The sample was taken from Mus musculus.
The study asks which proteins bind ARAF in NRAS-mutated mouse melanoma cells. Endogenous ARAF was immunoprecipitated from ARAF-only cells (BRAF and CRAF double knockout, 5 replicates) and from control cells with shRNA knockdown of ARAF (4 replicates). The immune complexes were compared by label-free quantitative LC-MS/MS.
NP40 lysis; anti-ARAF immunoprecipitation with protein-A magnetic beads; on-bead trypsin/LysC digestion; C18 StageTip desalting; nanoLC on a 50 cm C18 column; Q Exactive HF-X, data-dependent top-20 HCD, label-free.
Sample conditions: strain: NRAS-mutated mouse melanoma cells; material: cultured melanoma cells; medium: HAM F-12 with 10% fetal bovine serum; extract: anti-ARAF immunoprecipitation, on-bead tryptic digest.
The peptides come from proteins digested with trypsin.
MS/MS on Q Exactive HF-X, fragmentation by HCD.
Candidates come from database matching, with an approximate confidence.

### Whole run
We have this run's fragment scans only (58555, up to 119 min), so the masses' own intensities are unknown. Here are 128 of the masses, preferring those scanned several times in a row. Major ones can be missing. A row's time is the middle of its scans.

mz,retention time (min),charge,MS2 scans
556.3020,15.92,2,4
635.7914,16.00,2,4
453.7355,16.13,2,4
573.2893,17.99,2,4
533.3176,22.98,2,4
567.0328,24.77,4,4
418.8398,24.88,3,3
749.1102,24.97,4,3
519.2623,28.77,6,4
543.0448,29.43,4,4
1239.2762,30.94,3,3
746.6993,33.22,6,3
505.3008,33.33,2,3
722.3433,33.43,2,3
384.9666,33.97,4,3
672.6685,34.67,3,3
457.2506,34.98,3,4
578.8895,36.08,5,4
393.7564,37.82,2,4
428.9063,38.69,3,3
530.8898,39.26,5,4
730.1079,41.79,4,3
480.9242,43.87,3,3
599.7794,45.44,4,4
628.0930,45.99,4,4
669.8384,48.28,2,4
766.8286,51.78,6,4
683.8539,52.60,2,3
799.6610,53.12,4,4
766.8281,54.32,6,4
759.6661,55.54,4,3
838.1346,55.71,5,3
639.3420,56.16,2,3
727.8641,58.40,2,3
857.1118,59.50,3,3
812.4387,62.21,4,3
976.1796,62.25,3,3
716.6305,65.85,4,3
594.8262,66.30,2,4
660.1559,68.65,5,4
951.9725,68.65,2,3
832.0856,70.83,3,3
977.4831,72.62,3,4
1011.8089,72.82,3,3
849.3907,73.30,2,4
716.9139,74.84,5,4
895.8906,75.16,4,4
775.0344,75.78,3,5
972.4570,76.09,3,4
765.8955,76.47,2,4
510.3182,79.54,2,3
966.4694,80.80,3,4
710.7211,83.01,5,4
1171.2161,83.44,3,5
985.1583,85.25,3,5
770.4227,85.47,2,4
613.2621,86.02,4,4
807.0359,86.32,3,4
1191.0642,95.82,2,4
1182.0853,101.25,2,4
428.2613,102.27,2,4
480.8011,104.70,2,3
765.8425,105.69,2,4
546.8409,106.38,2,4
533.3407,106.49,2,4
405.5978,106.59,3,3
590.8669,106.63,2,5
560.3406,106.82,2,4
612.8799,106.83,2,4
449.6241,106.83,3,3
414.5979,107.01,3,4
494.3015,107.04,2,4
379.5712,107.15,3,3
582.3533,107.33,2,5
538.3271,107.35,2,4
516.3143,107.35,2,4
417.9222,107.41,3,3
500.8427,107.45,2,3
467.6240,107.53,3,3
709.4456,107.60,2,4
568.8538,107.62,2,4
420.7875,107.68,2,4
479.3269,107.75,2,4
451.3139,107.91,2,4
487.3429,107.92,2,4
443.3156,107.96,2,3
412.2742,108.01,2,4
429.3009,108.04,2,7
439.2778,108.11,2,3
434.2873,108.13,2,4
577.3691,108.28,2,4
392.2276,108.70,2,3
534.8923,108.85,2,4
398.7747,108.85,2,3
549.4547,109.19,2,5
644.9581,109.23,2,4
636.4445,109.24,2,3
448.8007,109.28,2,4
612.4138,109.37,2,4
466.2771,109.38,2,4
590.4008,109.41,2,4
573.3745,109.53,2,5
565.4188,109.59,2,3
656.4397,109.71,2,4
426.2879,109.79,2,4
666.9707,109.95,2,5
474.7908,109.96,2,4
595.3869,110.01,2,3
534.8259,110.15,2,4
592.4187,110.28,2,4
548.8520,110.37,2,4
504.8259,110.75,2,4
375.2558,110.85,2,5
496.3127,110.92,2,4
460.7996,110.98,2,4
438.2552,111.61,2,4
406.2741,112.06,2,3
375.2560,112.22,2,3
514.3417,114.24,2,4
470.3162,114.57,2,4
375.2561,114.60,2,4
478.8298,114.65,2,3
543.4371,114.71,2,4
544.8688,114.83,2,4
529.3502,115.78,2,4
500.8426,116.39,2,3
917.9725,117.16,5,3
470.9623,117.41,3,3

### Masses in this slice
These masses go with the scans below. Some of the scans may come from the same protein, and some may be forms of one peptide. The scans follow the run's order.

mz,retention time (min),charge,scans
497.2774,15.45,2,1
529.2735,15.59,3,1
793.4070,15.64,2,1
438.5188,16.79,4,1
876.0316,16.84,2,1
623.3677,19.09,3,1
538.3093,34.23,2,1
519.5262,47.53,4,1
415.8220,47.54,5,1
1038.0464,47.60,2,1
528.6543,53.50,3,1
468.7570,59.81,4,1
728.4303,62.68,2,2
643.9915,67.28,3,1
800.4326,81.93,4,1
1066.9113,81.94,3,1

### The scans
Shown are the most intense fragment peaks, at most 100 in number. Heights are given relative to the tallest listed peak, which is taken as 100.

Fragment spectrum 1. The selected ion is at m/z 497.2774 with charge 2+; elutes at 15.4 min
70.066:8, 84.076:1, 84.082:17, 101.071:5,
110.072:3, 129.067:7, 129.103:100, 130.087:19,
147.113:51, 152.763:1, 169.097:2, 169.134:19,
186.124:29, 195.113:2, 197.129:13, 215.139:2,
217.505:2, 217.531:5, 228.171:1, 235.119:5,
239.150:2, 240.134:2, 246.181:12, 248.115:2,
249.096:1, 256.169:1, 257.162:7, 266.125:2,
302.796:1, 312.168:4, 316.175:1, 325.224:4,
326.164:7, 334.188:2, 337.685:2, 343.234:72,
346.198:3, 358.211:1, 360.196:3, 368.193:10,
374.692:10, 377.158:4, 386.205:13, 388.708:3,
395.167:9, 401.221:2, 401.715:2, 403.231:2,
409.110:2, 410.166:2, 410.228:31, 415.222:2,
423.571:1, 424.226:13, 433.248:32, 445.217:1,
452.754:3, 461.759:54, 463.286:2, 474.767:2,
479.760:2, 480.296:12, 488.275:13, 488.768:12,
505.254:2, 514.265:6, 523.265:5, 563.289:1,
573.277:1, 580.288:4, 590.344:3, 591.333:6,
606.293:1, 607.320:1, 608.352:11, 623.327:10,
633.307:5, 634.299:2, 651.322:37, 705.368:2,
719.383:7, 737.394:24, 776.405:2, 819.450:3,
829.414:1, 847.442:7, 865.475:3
Possible sequences:
1. AGKEQHPVK (0.99)
Fragment ions:
- 70.066: Imm-P
- 84.082: Imm-K-17
- 101.071: a2
- 110.072: Imm-H
- 129.067: b2
- 129.103: y1-18
- 130.087: y1-17
- 147.113: y1
- 169.134: internal PV-28
- 186.124: internal GK
- 197.129: internal PV
- 228.171: y2-18
- 235.119: internal HP
- 239.150: b3-18
- 240.134: b3-17
- 246.181: y2
- 257.162: b3
- 266.125: internal QH
- 325.224: y3-18
- 326.164: b6^2
- 334.188: internal HPV
- 343.234: y3
- 358.211: a4
- 360.196: y6-18^2
- 368.193: b4-18
- 374.692: b7^2
- 377.158: internal EQH-18
- 386.205: b4
- 395.167: internal EQH
- 415.222: b8-18^2
- 424.226: b8^2
- 433.248: y7^2
- 452.754: y8-18^2
- 461.759: y8^2
- 480.296: y4
- 488.275: parent-18^2
- 488.768: parent-17^2
- 514.265: b5
- 523.265: internal KEQH
- 591.333: y5-17
- 608.352: y5
- 623.327: a6
- 633.307: b6-18
- 634.299: b6-17
- 651.322: b6
- 719.383: y6-18
- 737.394: y6
- 819.450: a8
- 847.442: b8

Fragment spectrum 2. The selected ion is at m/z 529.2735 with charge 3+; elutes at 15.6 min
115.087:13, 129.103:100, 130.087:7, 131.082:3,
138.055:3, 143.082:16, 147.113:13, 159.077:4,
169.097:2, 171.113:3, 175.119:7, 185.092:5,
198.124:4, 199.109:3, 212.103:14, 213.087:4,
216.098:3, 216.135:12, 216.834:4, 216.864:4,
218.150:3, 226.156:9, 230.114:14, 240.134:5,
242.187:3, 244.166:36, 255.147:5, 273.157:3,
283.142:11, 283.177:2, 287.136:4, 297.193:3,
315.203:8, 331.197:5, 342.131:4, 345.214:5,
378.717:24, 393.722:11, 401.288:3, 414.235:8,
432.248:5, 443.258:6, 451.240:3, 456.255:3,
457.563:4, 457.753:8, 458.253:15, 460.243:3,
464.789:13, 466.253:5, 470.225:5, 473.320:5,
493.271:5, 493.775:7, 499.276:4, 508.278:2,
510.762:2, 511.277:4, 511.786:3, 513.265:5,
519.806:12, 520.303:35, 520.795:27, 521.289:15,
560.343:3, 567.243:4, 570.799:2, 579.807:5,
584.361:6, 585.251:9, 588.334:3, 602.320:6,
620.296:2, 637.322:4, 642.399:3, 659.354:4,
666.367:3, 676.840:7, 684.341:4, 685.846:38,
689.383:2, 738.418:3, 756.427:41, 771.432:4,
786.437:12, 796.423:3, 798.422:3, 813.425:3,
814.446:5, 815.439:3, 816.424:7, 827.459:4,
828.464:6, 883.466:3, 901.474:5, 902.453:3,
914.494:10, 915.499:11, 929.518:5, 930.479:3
Possible sequences:
1. SKPDEKDPEKSPTK (0.90)
2. SKPDEKDPEKSTPK (0.05)
These differ by one swap of neighbours.
Fragment ions for the first candidate:
- 129.103: y1-18
- 130.087: y1-17
- 147.113: y1
- 198.124: b2-18
- 199.109: b2-17
- 216.135: b2
- 345.214: y3
- 393.722: y7^2
- 414.235: y4-18
- 432.248: y4
- 451.240: y8^2
- 457.563: y12^3
- 560.343: y5
- 570.799: y10-18^2
- 579.807: y10^2
- 637.322: y11^2
- 676.840: y12-18^2
- 685.846: y12^2
- 689.383: y6
- 786.437: y7
- 883.466: y8-18
- 901.474: y8

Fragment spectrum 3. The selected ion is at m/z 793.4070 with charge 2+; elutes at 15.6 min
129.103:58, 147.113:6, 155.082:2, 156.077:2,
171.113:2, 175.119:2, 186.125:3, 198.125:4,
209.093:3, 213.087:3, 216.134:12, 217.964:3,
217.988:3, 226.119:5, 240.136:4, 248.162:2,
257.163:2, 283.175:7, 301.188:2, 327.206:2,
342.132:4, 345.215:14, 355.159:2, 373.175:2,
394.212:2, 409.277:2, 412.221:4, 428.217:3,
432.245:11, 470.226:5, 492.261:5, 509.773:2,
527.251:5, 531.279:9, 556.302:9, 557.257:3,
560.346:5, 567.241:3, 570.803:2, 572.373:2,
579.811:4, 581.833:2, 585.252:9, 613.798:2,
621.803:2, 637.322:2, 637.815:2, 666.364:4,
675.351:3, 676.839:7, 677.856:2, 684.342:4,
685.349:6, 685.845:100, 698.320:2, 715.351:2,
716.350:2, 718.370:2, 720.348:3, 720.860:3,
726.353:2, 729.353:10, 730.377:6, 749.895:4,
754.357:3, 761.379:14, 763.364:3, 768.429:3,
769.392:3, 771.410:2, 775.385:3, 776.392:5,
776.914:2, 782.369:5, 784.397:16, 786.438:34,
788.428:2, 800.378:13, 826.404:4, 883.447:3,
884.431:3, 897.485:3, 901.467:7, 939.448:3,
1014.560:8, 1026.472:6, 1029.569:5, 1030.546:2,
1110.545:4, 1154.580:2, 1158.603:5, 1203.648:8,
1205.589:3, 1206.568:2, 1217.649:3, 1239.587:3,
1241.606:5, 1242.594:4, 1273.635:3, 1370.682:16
Same neutral mass as scan 2, at another charge and at about the same time. Shared peaks include scan 2's y3, y4, y5, y7, y8, y10^2, y11^2 and y12^2.
Possible sequences:
1. SKPDEKDPEKSPTK (0.99)
Fragment ions:
- 129.103: y1-18
- 147.113: y1
- 198.125: b2-18
- 213.087: internal PD
- 216.134: b2
- 248.162: y2
- 327.206: y3-18
- 342.132: internal PDE
- 345.215: y3
- 373.175: internal DEK
- 428.217: b4
- 432.245: y4
- 470.226: internal KPDE
- 557.257: b5
- 560.346: y5
- 570.803: y10-18^2
- 579.811: y10^2
- 585.252: internal PDEKD
- 637.322: y11^2
- 676.839: y12-18^2
- 685.349: b6
- 685.845: y12^2
- 720.348: b13^2
- 749.895: y13^2
- 768.429: y7-18
- 782.369: b7-18
- 784.397: parent-18^2
- 786.438: y7
- 800.378: b7
- 883.447: y8-18
- 884.431: y8-17
- 901.467: y8
- 1026.472: b9
- 1029.569: y9
- 1154.580: b10
- 1158.603: y10
- 1241.606: b11
- 1273.635: y11
- 1370.682: y12

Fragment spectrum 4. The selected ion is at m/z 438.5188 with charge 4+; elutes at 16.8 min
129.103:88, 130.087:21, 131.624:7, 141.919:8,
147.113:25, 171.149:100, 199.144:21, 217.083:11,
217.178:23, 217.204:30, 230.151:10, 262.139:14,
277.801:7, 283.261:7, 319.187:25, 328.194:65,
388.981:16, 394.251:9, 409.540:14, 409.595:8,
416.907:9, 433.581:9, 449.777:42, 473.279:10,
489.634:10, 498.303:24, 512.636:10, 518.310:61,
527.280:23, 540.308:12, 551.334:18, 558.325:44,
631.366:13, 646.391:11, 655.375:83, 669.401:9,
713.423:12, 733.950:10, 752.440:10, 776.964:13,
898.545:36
Possible sequences:
1. VVSTKRPVTKPPAKDK (0.90)
Fragment ions:
- 129.103: y1-18
- 130.087: y1-17
- 147.113: y1
- 171.149: a2
- 199.144: b2
- 230.151: internal TK
- 262.139: y2
- 319.187: y6-18^2
- 328.194: y6^2
- 518.310: y14^3
- 540.308: y5-18
- 551.334: y15^3
- 558.325: y5
- 655.375: y6
- 776.964: y14^2

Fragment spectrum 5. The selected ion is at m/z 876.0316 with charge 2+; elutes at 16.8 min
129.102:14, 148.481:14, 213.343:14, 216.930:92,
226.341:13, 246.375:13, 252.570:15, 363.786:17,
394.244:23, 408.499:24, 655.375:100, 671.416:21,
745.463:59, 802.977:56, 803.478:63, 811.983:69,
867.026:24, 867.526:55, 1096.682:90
Possible sequences:
1. VVSTKRPVTKPPAKDK (0.90)
Fragment ions:
- 129.102: y1-18
- 394.244: internal KPPA
- 655.375: y6
- 671.416: b6
- 745.463: b14^2
- 802.977: b15^2
- 803.478: b15^2 13C
- 867.026: parent-18^2
- 1096.682: b10

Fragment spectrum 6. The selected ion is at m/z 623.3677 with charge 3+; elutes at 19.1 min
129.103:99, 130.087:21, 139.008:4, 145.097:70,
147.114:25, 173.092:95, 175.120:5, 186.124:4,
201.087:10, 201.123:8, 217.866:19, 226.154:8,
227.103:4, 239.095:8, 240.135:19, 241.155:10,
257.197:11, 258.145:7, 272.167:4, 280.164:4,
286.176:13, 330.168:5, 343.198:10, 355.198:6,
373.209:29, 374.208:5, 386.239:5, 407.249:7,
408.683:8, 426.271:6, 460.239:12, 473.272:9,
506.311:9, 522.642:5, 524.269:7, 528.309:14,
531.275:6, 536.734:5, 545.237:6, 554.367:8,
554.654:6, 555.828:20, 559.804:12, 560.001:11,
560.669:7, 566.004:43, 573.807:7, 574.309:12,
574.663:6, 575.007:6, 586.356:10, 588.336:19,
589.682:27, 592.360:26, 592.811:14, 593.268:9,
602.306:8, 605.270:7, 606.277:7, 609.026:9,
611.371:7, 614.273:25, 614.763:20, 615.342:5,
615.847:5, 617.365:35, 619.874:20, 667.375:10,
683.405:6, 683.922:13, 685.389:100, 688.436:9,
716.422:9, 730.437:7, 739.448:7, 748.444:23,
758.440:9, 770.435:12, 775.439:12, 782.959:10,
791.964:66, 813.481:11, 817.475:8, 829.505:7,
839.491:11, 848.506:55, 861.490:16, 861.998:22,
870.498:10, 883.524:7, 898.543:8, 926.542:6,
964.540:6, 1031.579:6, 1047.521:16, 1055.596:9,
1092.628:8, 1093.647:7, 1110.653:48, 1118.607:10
Possible sequences:
1. TALSEKKPTVKPKSPEK (0.99)
Fragment ions:
- 129.103: y1-18
- 130.087: y1-17
- 145.097: a2
- 147.114: y1
- 173.092: b2
- 201.123: internal LS
- 226.154: internal KP
- 227.103: internal PE
- 257.197: internal KK
- 258.145: y2-18
- 286.176: b3
- 330.168: internal LSE
- 343.198: y6^2
- 355.198: b4-18
- 373.209: b4
- 386.239: internal EKK
- 407.249: y7^2
- 426.271: internal KPTV
- 460.239: y4
- 473.272: internal SEKK
- 528.309: b10^2
- 555.828: y10^2
- 566.004: y15^3
- 588.336: y5
- 589.682: y16^3
- 592.360: b11^2
- 611.371: y11-17^2
- 617.365: parent-18^3
- 619.874: y11^2
- 667.375: y6-18
- 683.922: y12^2
- 685.389: y6
- 739.448: b14-18^2
- 748.444: b14^2
- 758.440: b7
- 782.959: y14-18^2
- 791.964: y14^2
- 813.481: y7
- 839.491: y15-18^2
- 848.506: y15^2
- 861.490: b16^2
- 861.998: b16^2 13C
- 1055.596: b10
- 1092.628: y10-18
- 1110.653: y10

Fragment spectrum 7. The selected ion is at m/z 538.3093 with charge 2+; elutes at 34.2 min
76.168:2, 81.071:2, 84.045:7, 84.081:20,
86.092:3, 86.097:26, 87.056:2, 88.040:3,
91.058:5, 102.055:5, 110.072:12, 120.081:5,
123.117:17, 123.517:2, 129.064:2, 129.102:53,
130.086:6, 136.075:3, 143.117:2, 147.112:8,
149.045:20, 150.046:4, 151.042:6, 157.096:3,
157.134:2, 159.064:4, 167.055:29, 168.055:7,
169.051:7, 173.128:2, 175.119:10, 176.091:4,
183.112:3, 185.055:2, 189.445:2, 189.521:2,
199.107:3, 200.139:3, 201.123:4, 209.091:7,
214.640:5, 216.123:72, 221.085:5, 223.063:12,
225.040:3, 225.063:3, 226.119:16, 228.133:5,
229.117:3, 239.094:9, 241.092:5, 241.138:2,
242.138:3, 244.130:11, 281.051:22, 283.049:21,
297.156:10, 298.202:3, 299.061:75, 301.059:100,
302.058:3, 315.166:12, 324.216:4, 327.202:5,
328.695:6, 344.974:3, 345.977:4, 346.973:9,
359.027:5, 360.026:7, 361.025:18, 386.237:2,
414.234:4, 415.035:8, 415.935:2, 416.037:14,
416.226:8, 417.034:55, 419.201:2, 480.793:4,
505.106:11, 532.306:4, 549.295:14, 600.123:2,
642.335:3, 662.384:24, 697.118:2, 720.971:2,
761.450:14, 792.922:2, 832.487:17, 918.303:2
Possible sequences:
1. DKAVLSSLSR (0.99)
Fragment ions:
- 84.081: Imm-K-17
- 86.097: Imm-L/I
- 88.040: a1
- 175.119: y1
- 226.119: b2-18
- 244.130: b2
- 297.156: b3-18
- 315.166: b3
- 386.237: a4
- 414.234: b4
- 480.793: y9^2
- 549.295: y5
- 662.384: y6
- 761.450: y7
- 832.487: y8

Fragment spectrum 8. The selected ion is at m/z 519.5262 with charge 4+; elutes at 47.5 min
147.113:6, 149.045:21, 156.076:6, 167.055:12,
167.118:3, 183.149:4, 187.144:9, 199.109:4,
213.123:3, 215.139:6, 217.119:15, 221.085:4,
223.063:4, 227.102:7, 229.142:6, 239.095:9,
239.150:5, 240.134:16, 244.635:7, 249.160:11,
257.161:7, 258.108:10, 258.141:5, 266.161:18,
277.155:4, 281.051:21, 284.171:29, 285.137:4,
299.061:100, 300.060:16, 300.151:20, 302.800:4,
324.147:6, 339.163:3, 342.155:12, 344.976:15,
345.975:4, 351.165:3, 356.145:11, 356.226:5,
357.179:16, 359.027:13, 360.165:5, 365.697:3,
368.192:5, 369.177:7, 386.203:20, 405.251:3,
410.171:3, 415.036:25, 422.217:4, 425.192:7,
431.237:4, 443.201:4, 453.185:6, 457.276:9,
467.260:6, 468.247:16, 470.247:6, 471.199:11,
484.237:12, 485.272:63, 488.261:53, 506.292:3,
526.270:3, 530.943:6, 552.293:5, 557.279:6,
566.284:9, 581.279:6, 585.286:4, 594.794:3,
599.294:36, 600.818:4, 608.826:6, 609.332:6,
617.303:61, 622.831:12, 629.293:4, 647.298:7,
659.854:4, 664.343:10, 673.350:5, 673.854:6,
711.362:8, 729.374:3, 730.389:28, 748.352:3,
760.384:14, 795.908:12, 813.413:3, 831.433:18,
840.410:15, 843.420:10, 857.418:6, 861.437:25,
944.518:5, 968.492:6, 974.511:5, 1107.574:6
Possible sequences:
1. KQEVPEEKYLTLEGFHK (0.99)
Fragment ions:
- 147.113: y1
- 187.144: internal LT-28
- 199.109: internal PE-28
- 215.139: internal LT
- 227.102: internal PE
- 239.150: b2-18
- 240.134: b2-17
- 244.635: y4^2
- 249.160: internal YL-28
- 257.161: b2
- 258.108: internal QE
- 266.161: y2-18
- 277.155: internal YL
- 284.171: y2
- 285.137: internal FH
- 300.151: y5-18^2
- 342.155: internal GFH
- 356.145: internal PEE
- 357.179: y6-17^2
- 365.697: y6^2
- 368.192: b3-18
- 369.177: b3-17
- 386.203: b3
- 405.251: internal KYL
- 431.237: y3
- 457.276: a4
- 467.260: b4-18
- 468.247: b4-17
- 470.247: y4-18
- 471.199: internal EGFH
- 484.237: internal PEEK
- 485.272: b4
- 488.261: y4
- 530.943: y13^3
- 557.279: b9-18^2
- 566.284: b9^2
- 599.294: y5-18
- 609.332: y10-18^2
- 617.303: y5
- 622.831: b10^2
- 647.298: internal PEEKY
- 664.343: b11-18^2
- 673.350: b11^2
- 673.854: y11-18^2
- 711.362: b6
- 730.389: y6
- 760.384: internal PEEKYL
- 795.908: y13^2
- 813.413: y7-18
- 831.433: y7
- 840.410: b7
- 944.518: y8
- 968.492: b8
- 1107.574: y9

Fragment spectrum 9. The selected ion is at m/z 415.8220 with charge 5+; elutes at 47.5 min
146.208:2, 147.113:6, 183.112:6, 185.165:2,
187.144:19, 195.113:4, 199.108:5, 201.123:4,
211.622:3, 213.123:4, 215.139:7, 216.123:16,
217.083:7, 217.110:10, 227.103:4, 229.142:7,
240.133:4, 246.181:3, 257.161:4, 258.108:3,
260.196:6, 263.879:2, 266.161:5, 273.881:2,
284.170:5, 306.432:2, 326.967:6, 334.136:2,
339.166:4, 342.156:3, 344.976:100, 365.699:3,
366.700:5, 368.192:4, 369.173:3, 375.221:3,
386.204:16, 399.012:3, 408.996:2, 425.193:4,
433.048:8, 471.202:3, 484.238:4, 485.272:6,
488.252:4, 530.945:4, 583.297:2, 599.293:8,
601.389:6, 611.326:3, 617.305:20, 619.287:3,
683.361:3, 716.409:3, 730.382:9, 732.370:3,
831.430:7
Same neutral mass as scan 8, at another charge and at about the same time. The peaks in common include that scan's y1, y2, y4, y5, y6, y6^2, y7 and y13^3.
Possible sequences:
1. KQEVPEEKYLTLEGFHK (0.99)
Fragment ions:
- 147.113: y1
- 216.123: y3^2
- 240.133: b2-17
- 257.161: b2
- 266.161: y2-18
- 284.170: y2
- 342.156: internal GFH
- 365.699: y6^2
- 368.192: b3-18
- 369.173: b3-17
- 386.204: b3
- 484.238: internal PEEK
- 485.272: b4
- 488.252: y4
- 530.945: y13^3
- 599.293: y5-18
- 617.305: y5
- 730.382: y6
- 831.430: y7

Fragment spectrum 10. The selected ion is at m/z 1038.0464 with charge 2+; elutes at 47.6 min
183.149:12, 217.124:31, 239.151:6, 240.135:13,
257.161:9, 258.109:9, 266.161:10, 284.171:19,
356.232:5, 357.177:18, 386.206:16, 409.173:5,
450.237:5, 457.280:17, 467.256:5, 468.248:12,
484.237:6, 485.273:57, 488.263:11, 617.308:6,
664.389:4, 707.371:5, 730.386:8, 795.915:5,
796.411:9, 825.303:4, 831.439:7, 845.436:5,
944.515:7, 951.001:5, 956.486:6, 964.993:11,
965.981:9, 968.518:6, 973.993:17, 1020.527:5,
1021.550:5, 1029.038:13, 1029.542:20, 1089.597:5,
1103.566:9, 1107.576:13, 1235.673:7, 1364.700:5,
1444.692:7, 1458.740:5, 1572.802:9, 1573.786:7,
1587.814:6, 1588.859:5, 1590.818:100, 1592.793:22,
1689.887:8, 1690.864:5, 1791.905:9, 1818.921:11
The same neutral mass as scan 8, at another charge and at about the same time. Shared peaks include scan 8's y2, y4, y5, y6, y7, y8, y9 and y13^2.
Possible sequences:
1. KQEVPEEKYLTLEGFHK (0.99)
Fragment ions:
- 239.151: b2-18
- 240.135: b2-17
- 257.161: b2
- 258.109: internal QE
- 266.161: y2-18
- 284.171: y2
- 357.177: internal QEV
- 386.206: b3
- 457.280: a4
- 467.256: b4-18
- 468.248: b4-17
- 484.237: internal PEEK
- 485.273: b4
- 488.263: y4
- 617.308: y5
- 730.386: y6
- 795.915: y13^2
- 796.411: y13^2 13C
- 831.439: y7
- 845.436: y14^2
- 944.515: y8
- 956.486: b16-17^2
- 964.993: b16^2
- 968.518: b8
- 973.993: y16^2
- 1029.038: parent-18^2
- 1029.542: parent-17^2
- 1107.576: y9
- 1235.673: y10
- 1364.700: y11
- 1572.802: y13-18
- 1573.786: y13-17
- 1587.814: b13
- 1590.818: y13
- 1689.887: y14
- 1791.905: b15
- 1818.921: y15

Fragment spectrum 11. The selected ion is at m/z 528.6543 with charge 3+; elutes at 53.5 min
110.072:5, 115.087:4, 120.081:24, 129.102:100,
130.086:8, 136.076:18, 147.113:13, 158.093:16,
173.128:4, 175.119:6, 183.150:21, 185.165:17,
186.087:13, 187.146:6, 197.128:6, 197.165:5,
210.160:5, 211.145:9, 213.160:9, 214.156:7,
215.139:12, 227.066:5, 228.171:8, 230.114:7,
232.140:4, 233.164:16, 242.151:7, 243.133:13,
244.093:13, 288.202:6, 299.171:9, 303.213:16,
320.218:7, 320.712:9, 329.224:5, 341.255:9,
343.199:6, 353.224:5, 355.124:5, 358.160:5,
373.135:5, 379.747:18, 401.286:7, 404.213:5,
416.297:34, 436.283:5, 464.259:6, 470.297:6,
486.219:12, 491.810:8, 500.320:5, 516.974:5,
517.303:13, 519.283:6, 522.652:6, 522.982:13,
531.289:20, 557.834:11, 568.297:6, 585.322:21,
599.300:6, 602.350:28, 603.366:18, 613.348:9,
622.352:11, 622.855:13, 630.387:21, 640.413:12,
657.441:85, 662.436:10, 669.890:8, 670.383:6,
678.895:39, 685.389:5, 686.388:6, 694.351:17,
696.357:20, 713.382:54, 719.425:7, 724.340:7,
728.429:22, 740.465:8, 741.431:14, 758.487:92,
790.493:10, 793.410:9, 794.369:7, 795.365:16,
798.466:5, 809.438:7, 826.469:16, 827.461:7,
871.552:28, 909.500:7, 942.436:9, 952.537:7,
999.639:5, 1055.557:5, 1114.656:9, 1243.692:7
Possible sequences:
1. KVLEDQLTQILRK (0.99)
Fragment ions:
- 129.102: y1-18
- 130.086: y1-17
- 147.113: y1
- 185.165: internal VL-28
- 187.146: internal LT-28
- 197.128: internal LT-18
- 210.160: b2-18
- 211.145: b2-17
- 213.160: internal VL
- 214.156: internal QL-28
- 215.139: internal LT
- 228.171: b2
- 230.114: internal TQ
- 242.151: internal QL
- 243.133: internal LE
- 244.093: internal DQ
- 303.213: y2
- 320.712: y5-17^2
- 329.224: y5^2
- 341.255: b3
- 343.199: internal QLT
- 355.124: internal EDQ-18
- 358.160: internal LED
- 373.135: internal EDQ
- 379.747: y6^2
- 416.297: y3
- 464.259: b8^2
- 470.297: b4
- 486.219: internal LEDQ
- 491.810: y8-17^2
- 500.320: y8^2
- 519.283: b9-18^2
- 522.652: parent-18^3
- 522.982: parent-17^3
- 557.834: y9^2
- 568.297: b5-17
- 585.322: b5
- 613.348: y10-18^2
- 622.352: y10^2
- 622.855: y10^2 13C
- 640.413: y5-17
- 657.441: y5
- 669.890: y11-18^2
- 670.383: y11-17^2
- 678.895: y11^2
- 685.389: a6
- 696.357: b6-17
- 713.382: b6
- 719.425: b12^2
- 728.429: y12^2
- 758.487: y6
- 798.466: a7
- 809.438: b7-17
- 826.469: b7
- 909.500: b8-18
- 999.639: y8
- 1114.656: y9
- 1243.692: y10

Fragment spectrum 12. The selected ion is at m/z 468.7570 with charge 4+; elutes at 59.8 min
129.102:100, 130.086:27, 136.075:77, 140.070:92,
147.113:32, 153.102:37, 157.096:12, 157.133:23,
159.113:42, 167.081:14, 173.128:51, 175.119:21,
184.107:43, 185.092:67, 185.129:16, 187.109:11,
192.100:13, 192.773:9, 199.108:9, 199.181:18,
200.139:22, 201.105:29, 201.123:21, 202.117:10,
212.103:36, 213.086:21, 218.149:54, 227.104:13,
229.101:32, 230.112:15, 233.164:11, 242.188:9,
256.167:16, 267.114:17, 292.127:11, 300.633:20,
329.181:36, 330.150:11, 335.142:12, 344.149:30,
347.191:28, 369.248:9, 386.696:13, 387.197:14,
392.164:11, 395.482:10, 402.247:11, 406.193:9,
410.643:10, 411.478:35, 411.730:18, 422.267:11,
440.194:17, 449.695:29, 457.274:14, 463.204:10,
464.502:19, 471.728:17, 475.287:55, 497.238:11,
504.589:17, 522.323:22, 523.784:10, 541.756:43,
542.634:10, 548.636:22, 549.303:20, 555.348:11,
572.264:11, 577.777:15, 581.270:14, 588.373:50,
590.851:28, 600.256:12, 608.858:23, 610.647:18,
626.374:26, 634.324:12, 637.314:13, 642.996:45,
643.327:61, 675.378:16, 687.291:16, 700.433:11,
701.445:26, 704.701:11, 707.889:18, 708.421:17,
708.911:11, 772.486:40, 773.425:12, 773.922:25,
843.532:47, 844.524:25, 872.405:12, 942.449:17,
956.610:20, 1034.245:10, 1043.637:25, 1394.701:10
Possible sequences:
1. QTPMYAHSIAALLKEAK (0.99)
Fragment ions:
- 129.102: y1-18
- 130.086: y1-17
- 136.075: Imm-Y
- 147.113: y1
- 200.139: y2-18
- 201.123: y2-17
- 202.117: a2
- 212.103: b2-18
- 213.086: b2-17
- 218.149: y2
- 230.112: b2
- 256.167: internal IAA
- 329.181: y3-18
- 330.150: internal TPM
- 347.191: y3
- 369.248: internal IAAL
- 392.164: internal PMY
- 411.478: y15^4
- 411.730: y15^4 13C
- 422.267: y8^2
- 440.194: b4-18
- 449.695: b8-18^2
- 457.274: y4-18
- 464.502: parent-17^4
- 475.287: y4
- 522.323: y10^2
- 541.756: b10-18^2
- 577.777: b11-17^2
- 588.373: y5
- 590.851: y11^2
- 600.256: internal PMYAH
- 626.374: y12^2
- 687.291: internal PMYAHS
- 701.445: y6
- 772.486: y7
- 773.425: y14^2
- 843.532: y8
- 956.610: y9
- 1043.637: y10

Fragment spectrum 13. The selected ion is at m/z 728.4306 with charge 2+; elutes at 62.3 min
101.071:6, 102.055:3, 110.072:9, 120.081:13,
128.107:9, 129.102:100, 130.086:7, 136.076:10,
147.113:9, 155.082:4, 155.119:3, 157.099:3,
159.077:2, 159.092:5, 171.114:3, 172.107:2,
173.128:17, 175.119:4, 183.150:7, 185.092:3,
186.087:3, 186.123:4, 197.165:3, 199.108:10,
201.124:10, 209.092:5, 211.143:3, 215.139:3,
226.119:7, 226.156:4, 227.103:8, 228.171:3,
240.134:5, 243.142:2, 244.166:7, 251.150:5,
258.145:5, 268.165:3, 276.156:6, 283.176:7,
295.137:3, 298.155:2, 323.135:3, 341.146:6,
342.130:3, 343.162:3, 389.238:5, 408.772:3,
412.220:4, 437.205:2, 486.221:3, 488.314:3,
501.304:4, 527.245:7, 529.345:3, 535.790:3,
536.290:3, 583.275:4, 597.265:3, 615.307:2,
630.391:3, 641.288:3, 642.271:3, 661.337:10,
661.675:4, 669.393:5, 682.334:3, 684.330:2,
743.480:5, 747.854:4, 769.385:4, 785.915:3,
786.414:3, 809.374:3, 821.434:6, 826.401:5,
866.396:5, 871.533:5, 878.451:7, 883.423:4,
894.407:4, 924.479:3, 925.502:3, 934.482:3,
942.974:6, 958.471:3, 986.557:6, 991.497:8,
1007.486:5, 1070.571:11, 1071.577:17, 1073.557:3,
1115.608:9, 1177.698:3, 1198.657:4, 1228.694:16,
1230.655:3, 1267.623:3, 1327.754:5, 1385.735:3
Relative to scan 11, the neutral mass is about 128.09 Da lighter. Shared peaks include that scan's b2. Shifted by that mass: that scan's y2 to 175.119 (y1 here), y5 to 529.345 (y4 here), y6 to 630.391 (y5 here), y8 to 871.533 (y7 here), y9 to 986.557 (y8 here).
Possible sequences:
1. KVLEDQLTQILR (0.90)
Fragment ions:
- 101.071: Imm-Q
- 102.055: Imm-E
- 175.119: y1
- 211.143: b2-17
- 228.171: b2
- 529.345: y4
- 630.391: y5
- 743.480: y6
- 871.533: y7
- 986.557: y8
- 1115.608: y9
- 1228.694: y10
- 1327.754: y11

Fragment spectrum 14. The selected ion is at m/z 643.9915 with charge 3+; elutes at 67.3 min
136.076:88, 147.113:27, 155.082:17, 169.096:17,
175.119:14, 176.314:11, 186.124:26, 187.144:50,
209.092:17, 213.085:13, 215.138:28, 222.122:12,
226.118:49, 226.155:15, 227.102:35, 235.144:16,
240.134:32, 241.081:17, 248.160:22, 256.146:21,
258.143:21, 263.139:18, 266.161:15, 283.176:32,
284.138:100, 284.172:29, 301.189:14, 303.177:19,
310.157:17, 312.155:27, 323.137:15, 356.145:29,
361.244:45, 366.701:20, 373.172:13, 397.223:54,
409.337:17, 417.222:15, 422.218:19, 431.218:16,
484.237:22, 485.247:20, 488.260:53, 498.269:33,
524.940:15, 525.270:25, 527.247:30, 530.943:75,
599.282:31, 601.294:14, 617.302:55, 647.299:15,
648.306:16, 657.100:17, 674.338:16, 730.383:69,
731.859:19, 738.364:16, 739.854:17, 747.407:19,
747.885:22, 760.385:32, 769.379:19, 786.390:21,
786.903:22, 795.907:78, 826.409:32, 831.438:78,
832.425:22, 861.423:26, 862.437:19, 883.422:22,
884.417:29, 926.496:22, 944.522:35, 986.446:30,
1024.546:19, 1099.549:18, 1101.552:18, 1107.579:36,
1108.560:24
Against scan 9, this peptide measures about 145.12 Da lighter. Recurring here: that scan's y1, y2, y4, y5, y6, y7 and y13^3. Shifted by that mass: scan 9's b3 to 241.081 (b2 here).
Possible sequences:
1. [Gln->pyro-Glu]-QEVPEEKYLTLEGFHK (0.99)
Fragment ions:
- 136.076: Imm-Y
- 147.113: y1
- 213.085: a2
- 241.081: b2
- 266.161: y2-18
- 284.172: y2
- 312.155: a3
- 356.145: internal PEE
- 484.237: internal PEEK
- 488.260: y4
- 530.943: y13^3
- 599.282: y5-18
- 617.302: y5
- 647.299: internal PEEKY
- 674.338: y11-17^2
- 730.383: y6
- 760.385: internal PEEKYL
- 786.903: y13-18^2
- 795.907: y13^2
- 831.438: y7
- 883.422: b15-18^2
- 926.496: y8-18
- 944.522: y8
- 986.446: b8
- 1099.549: b9
- 1107.579: y9

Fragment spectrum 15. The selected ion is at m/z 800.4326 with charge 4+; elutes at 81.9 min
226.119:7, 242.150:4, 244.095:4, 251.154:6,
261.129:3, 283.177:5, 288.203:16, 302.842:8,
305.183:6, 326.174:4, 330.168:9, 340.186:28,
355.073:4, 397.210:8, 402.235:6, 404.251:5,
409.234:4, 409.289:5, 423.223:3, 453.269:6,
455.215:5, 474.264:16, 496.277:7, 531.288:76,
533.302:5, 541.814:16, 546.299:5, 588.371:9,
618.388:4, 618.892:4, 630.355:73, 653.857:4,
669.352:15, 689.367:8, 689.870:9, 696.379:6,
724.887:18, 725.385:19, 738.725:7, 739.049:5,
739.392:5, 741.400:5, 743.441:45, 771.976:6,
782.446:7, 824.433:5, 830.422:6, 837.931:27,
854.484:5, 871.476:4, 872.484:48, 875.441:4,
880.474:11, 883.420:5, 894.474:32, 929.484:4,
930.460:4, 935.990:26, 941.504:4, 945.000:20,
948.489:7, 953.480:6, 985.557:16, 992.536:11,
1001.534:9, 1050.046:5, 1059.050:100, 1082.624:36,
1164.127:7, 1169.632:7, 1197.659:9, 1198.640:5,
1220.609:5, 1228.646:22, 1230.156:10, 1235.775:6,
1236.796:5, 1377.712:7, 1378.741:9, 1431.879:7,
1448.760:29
Possible sequences:
1. VLNATVQRTADHAAPEITLDPLEIVGGEIR (0.99)
Fragment ions:
- 244.095: internal GGE
- 288.203: y2
- 326.174: internal LDP
- 330.168: internal TLD
- 340.186: internal PEI
- 453.269: internal PLEI
- 455.215: internal DPLE
- 474.264: y4
- 531.288: y5
- 533.302: y10-17^2
- 541.814: y10^2
- 630.355: y6
- 653.857: b12^2
- 689.367: b13^2
- 689.870: b13^2 13C
- 724.887: b14^2
- 725.385: b14^2 13C
- 738.725: b21^3
- 739.392: y21^3
- 743.441: y7
- 837.931: b16^2
- 854.484: y8-18
- 872.484: y8
- 894.474: b17^2
- 935.990: b18-18^2
- 945.000: b18^2
- 985.557: y9
- 992.536: b19-18^2
- 1001.534: b19^2
- 1050.046: b20-18^2
- 1059.050: b20^2
- 1082.624: y10
- 1164.127: b22^2
- 1169.632: b11
- 1197.659: y11
- 1228.646: b23^2
- 1377.712: b13
- 1448.760: b14

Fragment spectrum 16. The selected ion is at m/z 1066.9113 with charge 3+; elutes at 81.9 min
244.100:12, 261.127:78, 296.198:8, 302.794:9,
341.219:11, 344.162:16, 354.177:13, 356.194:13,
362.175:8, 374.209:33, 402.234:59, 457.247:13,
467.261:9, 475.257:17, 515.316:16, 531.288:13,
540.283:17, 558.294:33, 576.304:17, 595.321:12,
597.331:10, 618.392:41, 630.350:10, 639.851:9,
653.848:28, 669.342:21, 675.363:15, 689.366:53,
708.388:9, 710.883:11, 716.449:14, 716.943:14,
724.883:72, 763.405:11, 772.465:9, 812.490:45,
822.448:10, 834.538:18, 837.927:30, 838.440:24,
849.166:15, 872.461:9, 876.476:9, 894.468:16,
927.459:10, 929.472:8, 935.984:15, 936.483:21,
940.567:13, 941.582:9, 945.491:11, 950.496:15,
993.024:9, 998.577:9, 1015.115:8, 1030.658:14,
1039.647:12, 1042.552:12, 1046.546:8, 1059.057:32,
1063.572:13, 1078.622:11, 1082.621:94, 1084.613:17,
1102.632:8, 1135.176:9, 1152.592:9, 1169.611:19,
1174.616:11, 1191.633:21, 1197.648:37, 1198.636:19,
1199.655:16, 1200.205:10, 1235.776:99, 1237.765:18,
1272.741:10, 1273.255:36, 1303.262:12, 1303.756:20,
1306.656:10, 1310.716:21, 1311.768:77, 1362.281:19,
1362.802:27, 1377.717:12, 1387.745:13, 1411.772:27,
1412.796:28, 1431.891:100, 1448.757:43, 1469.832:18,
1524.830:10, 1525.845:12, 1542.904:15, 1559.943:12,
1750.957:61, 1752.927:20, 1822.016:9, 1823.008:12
Same neutral mass as scan 15, at another charge and at about the same time. The peaks in common include scan 15's b14^2, b16^2, b17^2, b20^2, y5, y6, y10 and y11.
Possible sequences:
1. VLNATVQRTADHAAPEITLDPLEIVGGEIR (0.90)
Fragment ions:
- 457.247: y4-17
- 531.288: y5
- 576.304: b11-18^2
- 630.350: y6
- 653.848: b12^2
- 669.342: internal PEITLD
- 689.366: b13^2
- 724.883: b14^2
- 837.927: b16^2
- 894.468: b17^2
- 935.984: b18-18^2
- 936.483: b18-17^2
- 993.024: b19-17^2
- 1059.057: b20^2
- 1082.621: y10
- 1152.592: b11-17
- 1169.611: b11
- 1197.648: y11
- 1310.716: y12
- 1377.717: b13
- 1411.772: y13
- 1448.757: b14
- 1750.957: y16
- 1822.016: y17
- 1823.008: y17 13C
Likely also present: IM[Oxidation]LTTPQQIQLNQLQPVPVVKPTVLPGTK (3+, m/z 1066.62): b2 261.127, b3 374.209, y4 402.234, b4 475.257, y5 515.316, y8 812.490, b8 929.472, y10 1039.647, b9 1042.552, y12 1235.776, y14 1431.891, y15 1559.943

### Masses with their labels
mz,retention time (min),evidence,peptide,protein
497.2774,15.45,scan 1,AGKEQHPVK,Hectd4
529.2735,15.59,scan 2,SKPDEKDPEKSPTK,Hectd4
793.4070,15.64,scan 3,SKPDEKDPEKSPTK,Hectd4
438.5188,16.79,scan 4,VVSTKRPVTKPPAKDK,Hectd4
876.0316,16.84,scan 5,VVSTKRPVTKPPAKDK,Hectd4
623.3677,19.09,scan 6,TALSEKKPTVKPKSPEK,Hectd4
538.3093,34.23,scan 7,DKAVLSSLSR,Hectd4
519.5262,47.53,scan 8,KQEVPEEKYLTLEGFHK,Hectd4
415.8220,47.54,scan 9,KQEVPEEKYLTLEGFHK,Hectd4
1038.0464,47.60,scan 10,KQEVPEEKYLTLEGFHK,Hectd4
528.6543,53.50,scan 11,KVLEDQLTQILRK,Hectd4
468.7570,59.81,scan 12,QTPMYAHSIAALLKEAK,Hectd4
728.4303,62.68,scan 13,KVLEDQLTQILR,Hectd4
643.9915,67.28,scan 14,[Gln->pyro-Glu]-QEVPEEKYLTLEGFHK,Hectd4
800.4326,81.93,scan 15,VLNATVQRTADHAAPEITLDPLEIVGGEIR,Hectd4
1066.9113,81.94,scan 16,VLNATVQRTADHAAPEITLDPLEIVGGEIR,Hectd4

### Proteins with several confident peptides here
- Scans 1, 2, 3, 4, 5, 6, 7, 8, 9, 10, 11, 12, 13, 14, 15 and 16: 11 peptides of HECT domain E3 ubiquitin protein ligase 4 (Hectd4, E9Q2E4). These scans cover residues 3730-3742, 3758-3838, 3962-3978 and 3993-4022 of its 4418 residues.